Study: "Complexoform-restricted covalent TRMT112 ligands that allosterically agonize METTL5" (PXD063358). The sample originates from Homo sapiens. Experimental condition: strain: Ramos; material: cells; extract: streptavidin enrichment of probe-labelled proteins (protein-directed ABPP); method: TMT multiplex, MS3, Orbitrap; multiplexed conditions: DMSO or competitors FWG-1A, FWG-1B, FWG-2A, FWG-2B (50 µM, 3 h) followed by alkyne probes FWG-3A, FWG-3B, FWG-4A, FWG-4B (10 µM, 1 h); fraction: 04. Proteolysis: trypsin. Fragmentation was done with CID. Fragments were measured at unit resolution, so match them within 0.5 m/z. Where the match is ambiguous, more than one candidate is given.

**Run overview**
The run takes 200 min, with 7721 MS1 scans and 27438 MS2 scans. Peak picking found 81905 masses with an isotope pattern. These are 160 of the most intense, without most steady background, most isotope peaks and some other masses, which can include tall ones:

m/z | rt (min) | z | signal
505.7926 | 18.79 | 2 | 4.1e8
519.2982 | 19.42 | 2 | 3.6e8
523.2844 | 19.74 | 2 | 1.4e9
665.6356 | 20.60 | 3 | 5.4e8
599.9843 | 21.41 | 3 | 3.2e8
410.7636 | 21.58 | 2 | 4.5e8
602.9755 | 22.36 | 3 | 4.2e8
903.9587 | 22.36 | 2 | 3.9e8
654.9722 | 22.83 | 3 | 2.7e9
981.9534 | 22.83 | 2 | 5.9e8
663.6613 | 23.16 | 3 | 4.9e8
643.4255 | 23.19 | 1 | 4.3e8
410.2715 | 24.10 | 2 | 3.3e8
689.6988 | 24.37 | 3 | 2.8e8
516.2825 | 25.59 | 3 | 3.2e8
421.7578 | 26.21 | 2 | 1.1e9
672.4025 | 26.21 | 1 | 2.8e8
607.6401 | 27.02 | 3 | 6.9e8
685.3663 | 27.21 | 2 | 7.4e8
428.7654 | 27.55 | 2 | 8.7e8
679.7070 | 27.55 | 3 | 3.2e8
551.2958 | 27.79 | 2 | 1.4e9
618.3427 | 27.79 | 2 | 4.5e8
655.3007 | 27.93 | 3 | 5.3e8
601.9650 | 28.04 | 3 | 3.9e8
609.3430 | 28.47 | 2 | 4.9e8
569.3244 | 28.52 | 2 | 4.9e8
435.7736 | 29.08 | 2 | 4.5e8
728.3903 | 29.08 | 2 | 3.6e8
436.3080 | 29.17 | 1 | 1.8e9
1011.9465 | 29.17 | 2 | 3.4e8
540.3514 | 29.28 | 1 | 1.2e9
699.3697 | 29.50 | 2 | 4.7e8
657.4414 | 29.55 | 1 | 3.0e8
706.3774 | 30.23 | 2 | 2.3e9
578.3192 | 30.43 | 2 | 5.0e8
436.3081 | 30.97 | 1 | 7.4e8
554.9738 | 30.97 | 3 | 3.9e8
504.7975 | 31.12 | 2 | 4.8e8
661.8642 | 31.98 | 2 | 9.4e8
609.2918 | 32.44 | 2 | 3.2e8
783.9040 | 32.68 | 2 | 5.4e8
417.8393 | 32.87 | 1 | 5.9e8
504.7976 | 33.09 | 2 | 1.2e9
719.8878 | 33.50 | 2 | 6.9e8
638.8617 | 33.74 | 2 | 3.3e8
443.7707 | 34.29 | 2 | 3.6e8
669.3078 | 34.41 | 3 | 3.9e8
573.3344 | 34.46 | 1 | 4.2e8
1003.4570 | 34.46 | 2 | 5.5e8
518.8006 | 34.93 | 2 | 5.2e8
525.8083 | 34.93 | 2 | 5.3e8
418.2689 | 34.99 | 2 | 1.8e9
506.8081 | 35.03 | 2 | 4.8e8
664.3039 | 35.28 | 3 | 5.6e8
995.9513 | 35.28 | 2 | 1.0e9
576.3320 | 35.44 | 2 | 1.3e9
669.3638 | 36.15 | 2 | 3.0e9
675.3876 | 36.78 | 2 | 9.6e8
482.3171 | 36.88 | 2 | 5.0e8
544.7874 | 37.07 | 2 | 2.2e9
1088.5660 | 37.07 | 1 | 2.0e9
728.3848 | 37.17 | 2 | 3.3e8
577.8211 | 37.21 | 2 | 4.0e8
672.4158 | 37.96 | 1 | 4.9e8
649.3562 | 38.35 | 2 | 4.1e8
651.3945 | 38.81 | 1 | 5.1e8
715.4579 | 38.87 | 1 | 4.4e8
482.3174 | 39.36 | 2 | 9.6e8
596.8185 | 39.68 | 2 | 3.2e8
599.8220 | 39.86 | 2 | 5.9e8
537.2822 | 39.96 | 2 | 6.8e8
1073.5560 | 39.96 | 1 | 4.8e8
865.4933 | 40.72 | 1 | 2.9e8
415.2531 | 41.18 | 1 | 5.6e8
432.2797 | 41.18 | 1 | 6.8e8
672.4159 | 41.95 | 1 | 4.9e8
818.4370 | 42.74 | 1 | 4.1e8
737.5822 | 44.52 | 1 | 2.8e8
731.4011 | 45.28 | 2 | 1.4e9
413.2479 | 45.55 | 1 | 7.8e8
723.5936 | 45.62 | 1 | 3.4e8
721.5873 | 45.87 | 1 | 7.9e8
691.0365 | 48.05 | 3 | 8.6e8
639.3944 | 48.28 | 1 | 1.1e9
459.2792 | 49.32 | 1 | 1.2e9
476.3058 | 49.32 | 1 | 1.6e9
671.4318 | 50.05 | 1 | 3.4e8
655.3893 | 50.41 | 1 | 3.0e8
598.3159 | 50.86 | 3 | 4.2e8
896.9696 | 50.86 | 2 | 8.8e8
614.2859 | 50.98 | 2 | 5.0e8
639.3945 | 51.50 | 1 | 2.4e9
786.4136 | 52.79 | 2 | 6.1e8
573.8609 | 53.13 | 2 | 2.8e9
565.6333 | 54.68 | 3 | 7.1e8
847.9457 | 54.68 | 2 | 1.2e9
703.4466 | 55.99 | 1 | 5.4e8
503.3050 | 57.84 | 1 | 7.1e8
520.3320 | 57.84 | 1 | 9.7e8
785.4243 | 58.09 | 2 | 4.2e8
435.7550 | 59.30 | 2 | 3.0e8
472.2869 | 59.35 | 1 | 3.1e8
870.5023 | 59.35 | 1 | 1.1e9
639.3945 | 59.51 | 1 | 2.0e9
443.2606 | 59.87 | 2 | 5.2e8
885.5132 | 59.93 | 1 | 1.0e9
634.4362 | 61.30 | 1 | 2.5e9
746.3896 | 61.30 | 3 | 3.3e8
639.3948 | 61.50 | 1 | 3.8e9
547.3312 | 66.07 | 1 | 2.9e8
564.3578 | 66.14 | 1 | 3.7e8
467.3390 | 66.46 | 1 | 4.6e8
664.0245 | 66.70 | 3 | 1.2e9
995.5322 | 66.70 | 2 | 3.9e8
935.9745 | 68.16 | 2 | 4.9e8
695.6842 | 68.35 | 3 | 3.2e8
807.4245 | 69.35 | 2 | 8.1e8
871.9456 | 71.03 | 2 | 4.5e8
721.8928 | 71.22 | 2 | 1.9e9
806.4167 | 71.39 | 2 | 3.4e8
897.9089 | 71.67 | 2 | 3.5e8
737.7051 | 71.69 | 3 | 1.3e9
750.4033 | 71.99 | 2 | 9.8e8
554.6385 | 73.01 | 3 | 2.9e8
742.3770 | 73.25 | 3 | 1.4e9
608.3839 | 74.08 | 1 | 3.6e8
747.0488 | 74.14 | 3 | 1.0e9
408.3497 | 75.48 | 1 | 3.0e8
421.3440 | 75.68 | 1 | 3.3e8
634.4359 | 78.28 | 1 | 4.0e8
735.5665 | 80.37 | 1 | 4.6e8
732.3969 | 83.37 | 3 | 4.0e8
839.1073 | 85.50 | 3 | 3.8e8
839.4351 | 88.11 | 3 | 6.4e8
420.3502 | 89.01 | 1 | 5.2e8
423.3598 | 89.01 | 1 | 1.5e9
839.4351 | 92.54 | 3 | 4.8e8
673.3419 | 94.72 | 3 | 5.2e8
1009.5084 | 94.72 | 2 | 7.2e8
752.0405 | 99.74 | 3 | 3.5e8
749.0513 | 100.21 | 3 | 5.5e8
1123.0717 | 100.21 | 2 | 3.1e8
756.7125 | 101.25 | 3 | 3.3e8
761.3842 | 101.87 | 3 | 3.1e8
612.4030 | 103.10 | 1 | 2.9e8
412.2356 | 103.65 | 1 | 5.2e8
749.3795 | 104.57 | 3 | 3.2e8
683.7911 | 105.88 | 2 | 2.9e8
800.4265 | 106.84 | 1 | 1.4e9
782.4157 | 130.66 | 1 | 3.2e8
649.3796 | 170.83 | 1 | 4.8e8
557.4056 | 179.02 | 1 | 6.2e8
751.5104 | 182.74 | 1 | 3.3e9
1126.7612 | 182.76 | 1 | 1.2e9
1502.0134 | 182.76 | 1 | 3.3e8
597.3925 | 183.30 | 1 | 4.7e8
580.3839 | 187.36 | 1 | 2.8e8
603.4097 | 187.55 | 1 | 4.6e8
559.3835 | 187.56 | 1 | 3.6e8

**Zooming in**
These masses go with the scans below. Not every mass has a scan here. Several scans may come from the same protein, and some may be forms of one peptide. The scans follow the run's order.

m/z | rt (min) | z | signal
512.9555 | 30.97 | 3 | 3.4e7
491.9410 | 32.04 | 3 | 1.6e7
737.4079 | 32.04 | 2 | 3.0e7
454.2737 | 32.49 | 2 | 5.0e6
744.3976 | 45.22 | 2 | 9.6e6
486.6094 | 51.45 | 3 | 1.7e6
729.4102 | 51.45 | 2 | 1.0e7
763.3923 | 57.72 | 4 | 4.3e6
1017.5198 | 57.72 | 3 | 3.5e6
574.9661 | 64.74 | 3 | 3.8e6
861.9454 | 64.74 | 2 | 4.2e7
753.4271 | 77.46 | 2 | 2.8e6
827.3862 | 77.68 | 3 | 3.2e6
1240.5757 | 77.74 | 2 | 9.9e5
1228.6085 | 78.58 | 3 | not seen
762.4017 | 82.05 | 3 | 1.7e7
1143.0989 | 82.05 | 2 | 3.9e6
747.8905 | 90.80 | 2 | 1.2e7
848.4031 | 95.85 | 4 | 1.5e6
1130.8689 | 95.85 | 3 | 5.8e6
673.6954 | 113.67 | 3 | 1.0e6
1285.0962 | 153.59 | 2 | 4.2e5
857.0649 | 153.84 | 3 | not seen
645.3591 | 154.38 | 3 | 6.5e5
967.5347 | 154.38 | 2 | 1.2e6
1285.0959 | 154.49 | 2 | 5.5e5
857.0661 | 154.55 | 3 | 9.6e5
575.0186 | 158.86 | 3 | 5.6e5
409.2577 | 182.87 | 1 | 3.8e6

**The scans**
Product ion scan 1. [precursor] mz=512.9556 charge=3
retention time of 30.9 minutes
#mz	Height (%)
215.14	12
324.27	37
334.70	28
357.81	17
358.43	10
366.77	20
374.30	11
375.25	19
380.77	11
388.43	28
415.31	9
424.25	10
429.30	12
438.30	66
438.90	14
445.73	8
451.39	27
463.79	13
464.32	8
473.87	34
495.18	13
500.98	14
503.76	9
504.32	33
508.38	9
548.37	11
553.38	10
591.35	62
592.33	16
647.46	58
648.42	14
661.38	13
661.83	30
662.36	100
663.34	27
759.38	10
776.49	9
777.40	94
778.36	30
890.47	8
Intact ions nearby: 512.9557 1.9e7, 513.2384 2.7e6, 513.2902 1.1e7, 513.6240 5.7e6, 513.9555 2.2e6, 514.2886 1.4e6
Annotation: 375.25 y3 | 374.30 y7 2+ | 438.90 y8 2+ | 548.37 b2 | 661.38 b3 | 445.73 b5 2+ | 495.18 y9 2+ or b6 2+
Proposed peptides:
- (tmtpro)-QDLEVVSSTVR (prob. 65%)
From: Integrator complex subunit 1 (INTS1, Q8N201), if the peptide is right

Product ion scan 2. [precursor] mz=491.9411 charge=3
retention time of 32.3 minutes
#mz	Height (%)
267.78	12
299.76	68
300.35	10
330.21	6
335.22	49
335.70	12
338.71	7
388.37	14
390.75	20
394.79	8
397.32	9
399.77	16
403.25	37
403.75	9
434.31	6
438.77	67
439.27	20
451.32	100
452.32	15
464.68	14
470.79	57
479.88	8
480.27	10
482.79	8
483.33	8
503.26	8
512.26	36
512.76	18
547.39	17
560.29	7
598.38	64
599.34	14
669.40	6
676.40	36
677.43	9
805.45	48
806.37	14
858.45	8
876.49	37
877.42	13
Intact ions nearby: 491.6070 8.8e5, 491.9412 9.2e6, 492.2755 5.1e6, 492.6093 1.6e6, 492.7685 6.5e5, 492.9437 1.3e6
Annotation: 451.32 y1 | 598.38 y2 | 299.76 y2 2+ | 669.40 y3 | 335.22 y3 2+ | 399.77 y4 2+ | 464.68 y5 2+ | 434.31 b1 | 547.39 b2 | 676.40 b3 | 338.71 b3 2+ | 805.45 b4 | 403.25 b4 2+ | 876.49 b5 | 438.77 b5 2+ | 512.26 b6 2+ | 390.75 y4-H2O 2+ | 858.45 b5-H2O | 503.26 b6-H2O 2+ | 452.32 y1 13C | 599.34 y2 13C | 677.43 b3 13C | 806.37 b4 13C | 877.42 b5 13C
Proposed peptides:
- (tmtpro)-EIEEAM(ox)K(tmtpro) (prob. 99%)
From: Serine/arginine-rich splicing factor 11 (SRSF11, Q05519)

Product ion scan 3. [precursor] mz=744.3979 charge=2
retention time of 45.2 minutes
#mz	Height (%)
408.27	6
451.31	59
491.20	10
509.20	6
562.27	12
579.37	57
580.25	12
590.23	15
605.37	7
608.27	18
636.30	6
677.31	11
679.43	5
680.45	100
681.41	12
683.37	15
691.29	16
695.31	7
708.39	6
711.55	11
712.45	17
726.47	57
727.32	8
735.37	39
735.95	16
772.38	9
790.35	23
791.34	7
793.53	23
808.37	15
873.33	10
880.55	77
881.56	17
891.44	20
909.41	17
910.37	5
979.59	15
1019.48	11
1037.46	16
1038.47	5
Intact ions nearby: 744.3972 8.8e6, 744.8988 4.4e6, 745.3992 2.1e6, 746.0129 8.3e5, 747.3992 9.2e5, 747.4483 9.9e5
Annotation: 451.31 y1 | 579.37 y2 | 680.45 y3 | 793.53 y4 | 880.55 y5 | 979.59 y6 | 636.30 y8 2+ | 509.20 b4 | 608.27 b5 | 695.31 b6 | 808.37 b7 | 909.41 b8 | 1037.46 b9 | 562.27 y2-NH3 | 491.20 b4-H2O | 590.23 b5-H2O | 677.31 b6-H2O | 790.35 b7-H2O | 891.44 b8-H2O | 1019.48 b9-H2O | 735.37 parent-H2O 2+ | 580.25 y2 13C | 681.41 y3 13C | 881.56 y5 13C | 910.37 b8 13C | 1038.47 b9 13C
Proposed peptides:
- ESYEVSLTQK(tmtpro) (prob. 99%)
From: OCIA domain-containing protein 1 (OCIAD1, Q9NX40)

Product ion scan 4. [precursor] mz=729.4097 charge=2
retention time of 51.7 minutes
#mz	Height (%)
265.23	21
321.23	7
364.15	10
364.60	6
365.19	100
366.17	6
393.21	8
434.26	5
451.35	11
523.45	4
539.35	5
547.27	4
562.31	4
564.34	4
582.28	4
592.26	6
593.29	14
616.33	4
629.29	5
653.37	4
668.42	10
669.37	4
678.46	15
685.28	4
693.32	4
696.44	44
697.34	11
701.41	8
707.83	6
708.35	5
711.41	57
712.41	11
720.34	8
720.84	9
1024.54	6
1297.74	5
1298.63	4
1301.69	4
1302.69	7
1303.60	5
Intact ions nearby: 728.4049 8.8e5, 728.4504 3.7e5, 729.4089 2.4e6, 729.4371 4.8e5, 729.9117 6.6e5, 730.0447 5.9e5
Compared with scan 2, the neutral mass is about 16.00 Da lighter. Recurring here: scan 2's b2 and y1. Moved by the same mass: scan 2's y2 to 582.28, y3 to 653.37.
Annotation: 451.35 y1 | 582.28 y2 | 653.37 y3 | 1024.54 y6 | 547.27 b2 | 564.34 y2-H2O | 720.34 parent-H2O 2+
Proposed peptides:
- (tmtpro)-EIEEAMK(tmtpro) (prob. 85%)
From: Serine/arginine-rich splicing factor 11 (SRSF11, Q05519)

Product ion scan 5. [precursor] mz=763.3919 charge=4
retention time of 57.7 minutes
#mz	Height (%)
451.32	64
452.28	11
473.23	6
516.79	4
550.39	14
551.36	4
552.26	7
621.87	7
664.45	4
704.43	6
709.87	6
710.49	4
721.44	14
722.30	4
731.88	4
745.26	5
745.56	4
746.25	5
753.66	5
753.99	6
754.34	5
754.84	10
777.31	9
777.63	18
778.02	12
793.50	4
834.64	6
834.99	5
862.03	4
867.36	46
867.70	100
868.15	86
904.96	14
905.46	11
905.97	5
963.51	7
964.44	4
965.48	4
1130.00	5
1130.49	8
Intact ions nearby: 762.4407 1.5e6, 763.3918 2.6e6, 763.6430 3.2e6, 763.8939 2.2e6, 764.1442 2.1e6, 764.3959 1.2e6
Annotation: 451.32 y1 | 550.39 y2 | 664.45 y3 | 721.44 y4 | 621.87 y9 2+ | 963.51 b6 | 904.96 b14 2+ | 1130.00 b18 2+ | 704.43 y4-NH3 | 452.28 y1 13C | 551.36 y2 13C | 722.30 y4 13C | 964.44 b6 13C
Proposed peptides:
- (tmtpro)-SLEETVSASEEENVGHQQAGNVK(tmtpro) (prob. 90%)
From: MRN complex-interacting protein (MRNIP, Q6NTE8)

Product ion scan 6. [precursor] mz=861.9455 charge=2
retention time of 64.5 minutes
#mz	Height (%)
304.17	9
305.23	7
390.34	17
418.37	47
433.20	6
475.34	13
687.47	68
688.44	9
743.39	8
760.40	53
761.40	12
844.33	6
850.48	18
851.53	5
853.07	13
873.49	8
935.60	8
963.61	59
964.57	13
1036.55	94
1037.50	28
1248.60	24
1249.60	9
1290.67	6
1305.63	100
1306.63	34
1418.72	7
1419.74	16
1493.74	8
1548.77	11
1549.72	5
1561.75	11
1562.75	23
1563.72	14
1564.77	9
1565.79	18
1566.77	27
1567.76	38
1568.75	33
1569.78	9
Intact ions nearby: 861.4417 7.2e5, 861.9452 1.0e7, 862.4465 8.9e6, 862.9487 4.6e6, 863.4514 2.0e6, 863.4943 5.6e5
Annotation: 304.17 y2 | 433.20 y3 | 760.40 y6 | 873.49 y7 | 1036.55 y8 | 1248.60 y10 | 1305.63 y11 | 418.37 b1 | 475.34 b2 | 687.47 b4 | 850.48 b5 | 963.61 b6 | 1290.67 b9 | 1419.74 b10 | 1548.77 b11 | 743.39 y6-NH3 | 390.34 a1 | 935.60 a6 | 853.07 parent-H2O 2+ | 688.44 b4 13C | 761.40 y6 13C | 851.53 b5 13C | 964.57 b6 13C | 1037.50 y8 13C | 1249.60 y10 13C | 1306.63 y11 13C | 1549.72 b11 13C
Proposed peptides:
- (tmtpro)-IGPDYIPTEEER (prob. 99%)
From: OCIA domain-containing protein 1 (OCIAD1, Q9NX40)

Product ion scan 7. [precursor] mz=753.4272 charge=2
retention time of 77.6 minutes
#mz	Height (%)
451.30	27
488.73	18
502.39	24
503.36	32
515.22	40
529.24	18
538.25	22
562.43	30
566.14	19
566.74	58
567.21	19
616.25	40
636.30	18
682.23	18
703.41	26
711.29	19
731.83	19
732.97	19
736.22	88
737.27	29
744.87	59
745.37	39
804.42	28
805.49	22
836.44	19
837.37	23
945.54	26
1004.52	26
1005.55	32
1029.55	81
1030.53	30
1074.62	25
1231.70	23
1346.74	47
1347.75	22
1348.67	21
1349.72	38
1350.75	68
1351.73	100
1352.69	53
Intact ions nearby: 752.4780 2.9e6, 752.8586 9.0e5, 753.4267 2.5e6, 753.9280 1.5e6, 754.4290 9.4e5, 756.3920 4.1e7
Annotation: 502.39 y4 | 562.43 b2 | 804.42 b4 | 1004.52 b6 | 744.87 parent-H2O 2+ | 745.37 parent-NH3 2+
Proposed peptides:
- (tmtpro)-QELEAELTLR (prob. 90%)
From: Kinetochore-associated protein 1 (KNTC1, P50748)

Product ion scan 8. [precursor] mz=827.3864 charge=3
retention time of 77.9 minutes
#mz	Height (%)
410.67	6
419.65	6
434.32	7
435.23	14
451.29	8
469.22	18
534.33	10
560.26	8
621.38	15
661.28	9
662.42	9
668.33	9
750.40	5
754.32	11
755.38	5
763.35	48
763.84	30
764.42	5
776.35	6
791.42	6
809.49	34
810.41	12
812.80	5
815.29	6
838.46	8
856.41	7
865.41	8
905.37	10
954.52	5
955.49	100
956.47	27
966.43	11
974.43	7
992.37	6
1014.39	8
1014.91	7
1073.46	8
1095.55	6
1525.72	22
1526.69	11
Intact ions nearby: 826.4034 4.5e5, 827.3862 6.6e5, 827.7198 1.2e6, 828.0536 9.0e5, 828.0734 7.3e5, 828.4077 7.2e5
Annotation: 435.23 y3 | 534.33 y4 | 621.38 y5 | 750.40 y6 | 865.41 y7 | 966.43 y8 | 1095.55 y9 | 1525.72 y13 | 763.35 y13 2+ | 812.80 y14 2+ | 434.32 b1 | 668.33 b3 | 856.41 b5 | 955.49 b6 | 974.43 b15 2+ | 754.32 y13-H2O 2+ | 838.46 b5-H2O | 1014.39 b16-H2O 2+ | 956.47 b6 13C | 1526.69 y13 13C
Proposed peptides:
- (tmtpro)-ESM(ox)STVPADFETDESVLM(ox)R (prob. 99%)
From: Histone RNA hairpin-binding protein (SLBP, Q14493)

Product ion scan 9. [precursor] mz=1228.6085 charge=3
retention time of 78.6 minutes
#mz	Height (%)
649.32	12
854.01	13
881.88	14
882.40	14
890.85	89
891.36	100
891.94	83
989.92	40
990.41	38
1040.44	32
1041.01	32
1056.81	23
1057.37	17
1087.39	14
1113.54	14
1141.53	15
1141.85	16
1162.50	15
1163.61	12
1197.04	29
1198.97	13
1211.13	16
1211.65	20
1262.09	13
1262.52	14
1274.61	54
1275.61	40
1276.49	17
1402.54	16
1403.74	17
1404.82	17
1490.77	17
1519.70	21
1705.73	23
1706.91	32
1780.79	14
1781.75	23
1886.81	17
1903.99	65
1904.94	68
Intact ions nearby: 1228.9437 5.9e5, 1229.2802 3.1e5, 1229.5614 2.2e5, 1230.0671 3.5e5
Annotation: 649.32 y5 | 1274.61 y11 | 1402.54 y12 | 1780.79 y16 | 891.36 y16 2+ | 989.92 y18 2+ | 1040.44 y19 2+ | 1262.09 y23 2+ | 1162.50 b9 | 1403.74 b11 | 1490.77 b12 | 1705.73 b14 | 1903.99 b16 | 1141.85 b20 2+ | 881.88 y16-H2O 2+ | 1163.61 b9 13C | 1404.82 b11 13C | 1904.94 b16 13C
Proposed peptides:
- (tmtpro)-APVSSTESVIQSNTPTPPPSQPLNETAEEESR (prob. 90%)
From: Echinoderm microtubule-associated protein-like 4 (EML4, Q9HC35)

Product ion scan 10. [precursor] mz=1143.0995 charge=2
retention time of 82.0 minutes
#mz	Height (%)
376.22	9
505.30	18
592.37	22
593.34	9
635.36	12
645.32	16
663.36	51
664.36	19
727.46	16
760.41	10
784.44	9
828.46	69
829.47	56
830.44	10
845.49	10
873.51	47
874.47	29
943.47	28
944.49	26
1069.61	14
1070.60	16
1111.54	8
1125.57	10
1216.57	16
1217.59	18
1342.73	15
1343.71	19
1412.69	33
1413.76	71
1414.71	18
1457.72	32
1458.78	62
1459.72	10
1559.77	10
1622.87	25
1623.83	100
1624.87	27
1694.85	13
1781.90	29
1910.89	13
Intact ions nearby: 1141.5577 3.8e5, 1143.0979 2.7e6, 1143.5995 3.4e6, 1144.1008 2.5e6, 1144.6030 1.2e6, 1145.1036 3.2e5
Annotation: 727.46 y6 | 828.46 y7 | 943.47 y8 | 1216.57 y11 | 1412.69 y13 | 1622.87 y15 | 376.22 b1 | 505.30 b2 | 592.37 b3 | 663.36 b4 | 760.41 b5 | 873.51 b6 | 1069.61 b8 | 1342.73 b11 | 1457.72 b12 | 1111.54 y10-H2O | 645.32 b4-H2O | 635.36 a4 | 845.49 a6 | 593.34 b3 13C | 664.36 b4 13C | 874.47 b6 13C
Proposed peptides:
- (tmtpro)-AESAPLPVSADDTPEVLNR (prob. 99%)
From: Phosphatidate cytidylyltransferase 2 (CDS2, O95674)

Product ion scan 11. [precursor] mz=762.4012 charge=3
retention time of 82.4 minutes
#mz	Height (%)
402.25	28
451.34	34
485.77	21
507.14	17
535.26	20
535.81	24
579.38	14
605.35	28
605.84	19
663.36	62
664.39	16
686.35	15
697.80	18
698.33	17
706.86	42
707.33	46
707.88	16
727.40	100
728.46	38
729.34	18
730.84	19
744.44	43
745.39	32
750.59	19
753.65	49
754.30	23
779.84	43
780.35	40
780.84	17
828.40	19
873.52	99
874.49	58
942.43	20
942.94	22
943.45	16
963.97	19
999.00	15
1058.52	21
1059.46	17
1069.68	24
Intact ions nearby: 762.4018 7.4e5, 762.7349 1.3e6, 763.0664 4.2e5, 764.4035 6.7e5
Same neutral mass as scan 10, at another charge and at about the same time. Shared peaks include that scan's b4, b6, b8, y6 and y8.
Annotation: 402.25 y3 | 727.40 y6 | 943.45 y8 | 1058.52 y9 | 707.33 y13 2+ | 663.36 b4 | 873.52 b6 | 1069.68 b8 | 779.84 b13 2+ | 942.94 b16 2+ | 999.00 b17 2+ | 697.80 y13-H2O 2+ | 605.35 b10-H2O 2+ | 828.40 y7 or b14 2+ | 664.39 b4 13C | 728.46 y6 13C | 874.49 b6 13C | 1059.46 y9 13C
Proposed peptides:
- (tmtpro)-AESAPLPVSADDTPEVLNR (prob. 90%)
From: Phosphatidate cytidylyltransferase 2 (CDS2, O95674)

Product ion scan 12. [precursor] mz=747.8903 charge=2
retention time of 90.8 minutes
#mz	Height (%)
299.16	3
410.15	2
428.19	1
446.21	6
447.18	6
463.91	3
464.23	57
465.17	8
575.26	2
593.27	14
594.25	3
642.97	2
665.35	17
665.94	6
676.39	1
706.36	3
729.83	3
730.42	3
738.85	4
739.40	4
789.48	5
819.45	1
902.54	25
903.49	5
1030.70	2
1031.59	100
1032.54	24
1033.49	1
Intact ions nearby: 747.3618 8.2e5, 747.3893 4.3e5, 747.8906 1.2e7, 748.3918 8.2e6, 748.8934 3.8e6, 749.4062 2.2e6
Annotation: 464.23 y4 | 593.27 y5 | 706.36 y6 | 819.45 y7 | 676.39 b3 | 789.48 b4 | 902.54 b5 | 1031.59 b6 | 446.21 y4-H2O | 447.18 y4-NH3 | 575.26 y5-H2O | 738.85 parent-H2O 2+ | 465.17 y4 13C | 594.25 y5 13C | 903.49 b5 13C | 1032.54 b6 13C
Proposed peptides:
- (tmtpro)-QNELLEPNSF (prob. 90%)
From: ETS-related transcription factor Elf-1 (ELF1, P32519)

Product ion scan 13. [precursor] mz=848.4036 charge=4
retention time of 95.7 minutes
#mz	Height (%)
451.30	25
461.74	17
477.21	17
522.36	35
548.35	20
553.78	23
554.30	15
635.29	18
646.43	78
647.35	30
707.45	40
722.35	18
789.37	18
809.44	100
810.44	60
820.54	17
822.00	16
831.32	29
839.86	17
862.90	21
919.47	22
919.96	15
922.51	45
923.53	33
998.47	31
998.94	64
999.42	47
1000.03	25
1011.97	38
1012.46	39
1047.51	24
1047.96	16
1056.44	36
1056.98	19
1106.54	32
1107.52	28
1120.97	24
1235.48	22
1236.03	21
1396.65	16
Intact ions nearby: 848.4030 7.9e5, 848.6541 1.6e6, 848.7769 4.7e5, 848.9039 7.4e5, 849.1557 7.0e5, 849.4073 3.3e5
Annotation: 477.21 y4 | 548.35 y5 | 635.29 y6 | 722.35 y7 | 922.51 y9 | 1106.54 y11 | 553.78 y11 2+ | 862.90 y17 2+ | 1056.44 y21 2+ | 1120.97 y22 2+ | 646.43 b3 | 461.74 y9 2+ or b5 2+ | 809.44 b4 or y8 | 998.47 y20 2+ or b15 2+ | 1235.48 y24 2+ or b20 2+ | 647.35 b3 13C | 923.53 y9 13C | 1107.52 y11 13C
Proposed peptides:
- (tmtpro)-DLIYINDEDPSSSIESSDPSLSSSATSNR (prob. 90%)
From: ETS-related transcription factor Elf-1 (ELF1, P32519)

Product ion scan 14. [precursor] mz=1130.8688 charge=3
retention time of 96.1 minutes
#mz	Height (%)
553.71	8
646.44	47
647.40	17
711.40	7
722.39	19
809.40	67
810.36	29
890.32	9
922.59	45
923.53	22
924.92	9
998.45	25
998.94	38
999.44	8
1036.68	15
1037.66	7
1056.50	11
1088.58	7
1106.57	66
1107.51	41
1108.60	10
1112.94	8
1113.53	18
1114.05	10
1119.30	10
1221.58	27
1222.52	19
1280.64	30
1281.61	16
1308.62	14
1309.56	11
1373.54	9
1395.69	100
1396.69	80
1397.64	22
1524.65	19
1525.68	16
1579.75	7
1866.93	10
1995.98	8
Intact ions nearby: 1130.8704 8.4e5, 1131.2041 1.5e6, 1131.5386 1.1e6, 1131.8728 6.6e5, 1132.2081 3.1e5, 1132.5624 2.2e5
Same neutral mass as scan 13, at another charge and at about the same time. Shared peaks include that scan's b3, y7, y11 and y11 2+.
Annotation: 722.39 y7 | 809.40 y8 | 1106.57 y11 | 553.71 y11 2+ | 1221.58 y12 | 1308.62 y13 | 1524.65 y15 | 1373.54 y26 2+ | 646.44 b3 | 922.59 b5 | 1036.68 b6 | 1280.64 b8 | 1579.75 b11 | 1866.93 b14 | 1088.58 y11-H2O | 924.92 b14-H2O 2+ | 998.45 y20 2+ or b15 2+ | 1395.69 y14 or b9 | 647.40 b3 13C | 810.36 y8 13C | 923.53 b5 13C | 1037.66 b6 13C | 1107.51 y11 13C | 1222.52 y12 13C | 1281.61 b8 13C | 1309.56 y13 13C | 1525.68 y15 13C
Proposed peptides:
- (tmtpro)-DLIYINDEDPSSSIESSDPSLSSSATSNR (prob. 90%)
From: ETS-related transcription factor Elf-1 (ELF1, P32519)

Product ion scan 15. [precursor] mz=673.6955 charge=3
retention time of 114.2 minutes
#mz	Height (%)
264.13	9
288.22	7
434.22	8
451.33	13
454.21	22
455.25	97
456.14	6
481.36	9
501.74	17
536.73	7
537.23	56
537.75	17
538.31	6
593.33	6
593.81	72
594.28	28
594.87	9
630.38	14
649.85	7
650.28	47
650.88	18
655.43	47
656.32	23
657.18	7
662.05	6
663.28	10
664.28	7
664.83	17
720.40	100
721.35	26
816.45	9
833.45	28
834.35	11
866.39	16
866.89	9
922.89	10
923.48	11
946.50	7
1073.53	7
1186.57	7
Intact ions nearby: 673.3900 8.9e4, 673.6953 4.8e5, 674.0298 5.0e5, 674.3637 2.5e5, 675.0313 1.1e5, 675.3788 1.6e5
Annotation: 288.22 y2 | 663.28 y5 | 720.40 y6 | 833.45 y7 | 946.50 y8 | 434.22 b1 | 630.38 b3 | 816.45 b5 | 501.74 b7 2+ | 1073.53 b8 | 537.23 b8 2+ | 593.81 b9 2+ | 650.28 b10 2+ | 866.39 b14 2+ | 923.48 b15 2+ | 593.33 y11-H2O 2+ | 721.35 y6 13C | 834.35 y7 13C
Proposed peptides:
- (tmtpro)-EPVGEGEALLGM(ox)DLLR (prob. 99%)
From: Secernin-2 (SCRN2, Q96FV2)

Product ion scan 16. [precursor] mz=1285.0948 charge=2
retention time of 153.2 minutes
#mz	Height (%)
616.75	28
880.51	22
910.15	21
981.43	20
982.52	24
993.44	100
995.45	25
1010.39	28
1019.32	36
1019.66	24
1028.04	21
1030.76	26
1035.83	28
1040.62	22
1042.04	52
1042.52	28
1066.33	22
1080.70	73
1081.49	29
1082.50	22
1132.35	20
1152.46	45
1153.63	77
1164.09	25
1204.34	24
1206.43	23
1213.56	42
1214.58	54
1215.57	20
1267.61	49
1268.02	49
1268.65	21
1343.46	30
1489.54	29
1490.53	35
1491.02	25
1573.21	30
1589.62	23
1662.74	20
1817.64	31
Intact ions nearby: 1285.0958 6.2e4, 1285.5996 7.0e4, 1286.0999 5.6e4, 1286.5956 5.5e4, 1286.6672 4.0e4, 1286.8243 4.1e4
Annotation: 995.45 y8 | 1066.33 y9 | 1213.56 y10 | 1489.54 y12 | 981.43 b9 | 1080.70 b10
Proposed peptides:
- (ac)-AAVVQQNDLVFEFASNVM(ox)EDER (prob. 60%)
From: ETS-related transcription factor Elf-1 (ELF1, P32519), if the peptide is right

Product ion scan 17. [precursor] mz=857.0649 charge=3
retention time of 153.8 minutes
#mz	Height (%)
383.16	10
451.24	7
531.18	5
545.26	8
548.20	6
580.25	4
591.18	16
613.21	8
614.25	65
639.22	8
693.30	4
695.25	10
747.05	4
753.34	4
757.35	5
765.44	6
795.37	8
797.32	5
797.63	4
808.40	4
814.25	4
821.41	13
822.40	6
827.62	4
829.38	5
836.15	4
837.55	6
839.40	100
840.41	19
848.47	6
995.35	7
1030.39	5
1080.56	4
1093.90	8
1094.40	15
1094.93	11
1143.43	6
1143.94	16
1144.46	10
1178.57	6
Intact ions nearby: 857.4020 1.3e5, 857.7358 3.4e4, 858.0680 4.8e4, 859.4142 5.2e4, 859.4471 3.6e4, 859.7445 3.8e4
Annotation: 548.20 y4 | 695.25 y5 | 995.35 y8 | 1094.40 y18 2+ | 1143.94 y19 2+ | 383.16 b4 | 639.22 b6 | 753.34 b7 | 1080.56 b10 | 614.25 b11 2+ | 531.18 y4-NH3
Proposed peptides:
- (ac)-AAVVQQNDLVFEFASNVM(ox)EDER (prob. 90%)
From: ETS-related transcription factor Elf-1 (ELF1, P32519)

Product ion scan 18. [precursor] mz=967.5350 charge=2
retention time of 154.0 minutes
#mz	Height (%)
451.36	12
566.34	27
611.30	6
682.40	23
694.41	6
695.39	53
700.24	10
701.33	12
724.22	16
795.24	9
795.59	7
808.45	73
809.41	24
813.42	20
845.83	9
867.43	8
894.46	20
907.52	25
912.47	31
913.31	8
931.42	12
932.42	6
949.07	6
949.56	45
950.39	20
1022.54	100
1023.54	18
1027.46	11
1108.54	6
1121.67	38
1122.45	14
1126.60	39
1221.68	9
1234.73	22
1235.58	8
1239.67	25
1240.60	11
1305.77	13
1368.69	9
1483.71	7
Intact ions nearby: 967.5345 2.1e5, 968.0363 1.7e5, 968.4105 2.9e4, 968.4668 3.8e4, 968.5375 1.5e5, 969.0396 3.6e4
Annotation: 451.36 y1 | 566.34 y2 | 695.39 y3 | 808.45 y4 | 907.52 y5 | 1022.54 y6 | 1121.67 y7 | 1234.73 y8 | 1305.77 y9 | 867.43 y13 2+ | 700.24 b7 | 813.42 b8 | 912.47 b9 | 1027.46 b10 | 1126.60 b11 | 1239.67 b12 | 1368.69 b13 | 1483.71 b14 | 611.30 b6-H2O | 682.40 b7-H2O | 795.59 b8-H2O | 894.46 b9-H2O | 1108.54 b11-H2O | 1221.68 b12-H2O | 809.41 y4 13C | 913.31 b9 13C | 1023.54 y6 13C | 1235.58 y8 13C | 1240.60 b12 13C
Proposed peptides:
- SLADELALVDVLEDK(tmtpro) (prob. 99%)
From: L-lactate dehydrogenase B chain (LDHB, P07195)

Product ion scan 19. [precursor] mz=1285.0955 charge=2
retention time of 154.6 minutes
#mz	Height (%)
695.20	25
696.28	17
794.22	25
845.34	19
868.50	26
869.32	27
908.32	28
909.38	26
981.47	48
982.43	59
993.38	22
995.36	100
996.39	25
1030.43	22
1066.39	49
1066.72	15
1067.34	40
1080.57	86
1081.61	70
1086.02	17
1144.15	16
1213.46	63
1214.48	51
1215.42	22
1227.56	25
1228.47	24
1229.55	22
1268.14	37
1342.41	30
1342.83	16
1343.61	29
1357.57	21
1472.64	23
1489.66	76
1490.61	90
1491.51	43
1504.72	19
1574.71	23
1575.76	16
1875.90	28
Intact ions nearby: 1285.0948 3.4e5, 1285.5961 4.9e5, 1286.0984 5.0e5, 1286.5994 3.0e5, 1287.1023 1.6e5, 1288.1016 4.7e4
Same neutral mass as scan 17, in a different charge state. The peaks in common include that scan's b10, y5 and y8.
Annotation: 695.20 y5 | 794.22 y6 | 908.32 y7 | 995.36 y8 | 1066.39 y9 | 1213.46 y10 | 1342.41 y11 | 1489.66 y12 | 1030.43 y17 2+ | 868.50 b8 | 981.47 b9 | 1080.57 b10 | 1227.56 b11 | 1574.71 b14 | 1472.64 y12-NH3 | 996.39 y8 13C | 1081.61 b10 13C | 1214.48 y10 13C | 1228.47 b11 13C | 1575.76 b14 13C
Proposed peptides:
- (ac)-AAVVQQNDLVFEFASNVM(ox)EDER (prob. 99%)
From: ETS-related transcription factor Elf-1 (ELF1, P32519)

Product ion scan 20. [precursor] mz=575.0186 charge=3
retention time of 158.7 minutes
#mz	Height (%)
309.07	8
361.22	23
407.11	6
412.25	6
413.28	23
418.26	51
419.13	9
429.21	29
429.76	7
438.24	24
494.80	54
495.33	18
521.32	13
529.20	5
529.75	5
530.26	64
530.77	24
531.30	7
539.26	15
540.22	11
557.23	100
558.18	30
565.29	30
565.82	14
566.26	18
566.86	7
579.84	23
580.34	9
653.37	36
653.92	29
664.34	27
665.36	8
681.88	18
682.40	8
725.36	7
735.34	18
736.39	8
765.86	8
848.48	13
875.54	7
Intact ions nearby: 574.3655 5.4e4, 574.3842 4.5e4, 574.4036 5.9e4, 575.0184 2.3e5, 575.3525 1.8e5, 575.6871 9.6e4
Annotation: 361.22 y3 | 565.29 y5 | 664.34 y6 | 735.34 y7 | 848.48 y8 | 875.54 b6 | 494.80 b7 2+ | 530.26 b8 2+ | 579.84 b9 2+ | 681.88 b11 2+ | 725.36 b12 2+ | 521.32 b8-H2O 2+ | 765.86 b13-H2O 2+ | 418.26 y4 or b1 | 653.37 y13 2+ or b10 2+ | 665.36 y6 13C | 736.39 y7 13C
Proposed peptides:
- (tmtpro)-LVTGTVLAVFGSVR (prob. 90%)
From: DNA polymerase delta subunit 2 (POLD2, P49005)

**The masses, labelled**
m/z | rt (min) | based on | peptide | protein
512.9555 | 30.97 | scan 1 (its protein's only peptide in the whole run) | (tmtpro)-QDLEVVSSTVR (uncertain) | INTS1, if the peptide is right (rests on one peptide)
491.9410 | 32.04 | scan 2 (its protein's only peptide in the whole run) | (tmtpro)-EIEEAM(ox)K(tmtpro) | SRSF11 (rests on one peptide)
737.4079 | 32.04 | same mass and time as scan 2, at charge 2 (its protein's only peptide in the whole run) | (tmtpro)-EIEEAM(ox)K(tmtpro) | SRSF11 (rests on one peptide)
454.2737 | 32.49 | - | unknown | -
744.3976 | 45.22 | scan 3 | ESYEVSLTQK(tmtpro) | OCIAD1
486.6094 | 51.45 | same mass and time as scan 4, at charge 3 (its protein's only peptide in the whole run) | (tmtpro)-EIEEAMK(tmtpro) | SRSF11 (rests on one peptide)
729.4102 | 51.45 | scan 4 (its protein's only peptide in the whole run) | (tmtpro)-EIEEAMK(tmtpro) | SRSF11 (rests on one peptide)
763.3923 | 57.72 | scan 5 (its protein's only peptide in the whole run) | (tmtpro)-SLEETVSASEEENVGHQQAGNVK(tmtpro) | MRNIP (rests on one peptide)
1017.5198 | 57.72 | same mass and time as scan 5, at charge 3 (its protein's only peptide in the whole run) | (tmtpro)-SLEETVSASEEENVGHQQAGNVK(tmtpro) | MRNIP (rests on one peptide)
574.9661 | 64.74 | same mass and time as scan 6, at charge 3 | (tmtpro)-IGPDYIPTEEER | OCIAD1
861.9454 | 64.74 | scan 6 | (tmtpro)-IGPDYIPTEEER | OCIAD1
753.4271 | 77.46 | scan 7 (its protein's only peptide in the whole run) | (tmtpro)-QELEAELTLR | KNTC1 (rests on one peptide)
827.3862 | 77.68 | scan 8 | (tmtpro)-ESM(ox)STVPADFETDESVLM(ox)R | SLBP
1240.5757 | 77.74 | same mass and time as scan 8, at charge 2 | (tmtpro)-ESM(ox)STVPADFETDESVLM(ox)R | SLBP
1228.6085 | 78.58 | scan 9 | (tmtpro)-APVSSTESVIQSNTPTPPPSQPLNETAEEESR | EML4
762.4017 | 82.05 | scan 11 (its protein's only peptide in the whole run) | (tmtpro)-AESAPLPVSADDTPEVLNR | CDS2 (rests on one peptide)
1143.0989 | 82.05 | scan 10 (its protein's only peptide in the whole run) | (tmtpro)-AESAPLPVSADDTPEVLNR | CDS2 (rests on one peptide)
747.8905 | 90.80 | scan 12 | (tmtpro)-QNELLEPNSF | ELF1
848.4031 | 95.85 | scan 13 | (tmtpro)-DLIYINDEDPSSSIESSDPSLSSSATSNR | ELF1
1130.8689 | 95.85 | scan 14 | (tmtpro)-DLIYINDEDPSSSIESSDPSLSSSATSNR | ELF1
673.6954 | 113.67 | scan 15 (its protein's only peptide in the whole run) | (tmtpro)-EPVGEGEALLGM(ox)DLLR | SCRN2 (rests on one peptide)
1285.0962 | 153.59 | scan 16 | (ac)-AAVVQQNDLVFEFASNVM(ox)EDER (uncertain) | ELF1, if the peptide is right
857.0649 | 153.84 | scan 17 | (ac)-AAVVQQNDLVFEFASNVM(ox)EDER | ELF1
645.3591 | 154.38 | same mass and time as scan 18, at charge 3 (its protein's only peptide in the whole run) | SLADELALVDVLEDK(tmtpro) | LDHB (rests on one peptide)
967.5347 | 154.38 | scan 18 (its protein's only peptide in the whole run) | SLADELALVDVLEDK(tmtpro) | LDHB (rests on one peptide)
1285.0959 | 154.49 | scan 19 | (ac)-AAVVQQNDLVFEFASNVM(ox)EDER | ELF1
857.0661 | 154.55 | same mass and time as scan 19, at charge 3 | (ac)-AAVVQQNDLVFEFASNVM(ox)EDER | ELF1
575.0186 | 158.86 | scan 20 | (tmtpro)-LVTGTVLAVFGSVR | POLD2
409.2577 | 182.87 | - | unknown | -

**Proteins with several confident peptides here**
- Scans 3 and 6: 2 peptides of OCIA domain-containing protein 1 (OCIAD1, Q9NX40). These scans cover residues 21-32 and 208-217 of its 245 residues.
- Scans 12, 13, 14, 17 and 19: 3 peptides of ETS-related transcription factor Elf-1 (ELF1, P32519). These scans cover residues 2-23, 295-323 and 610-619 of its 619 residues. Scan 16 may belong here too.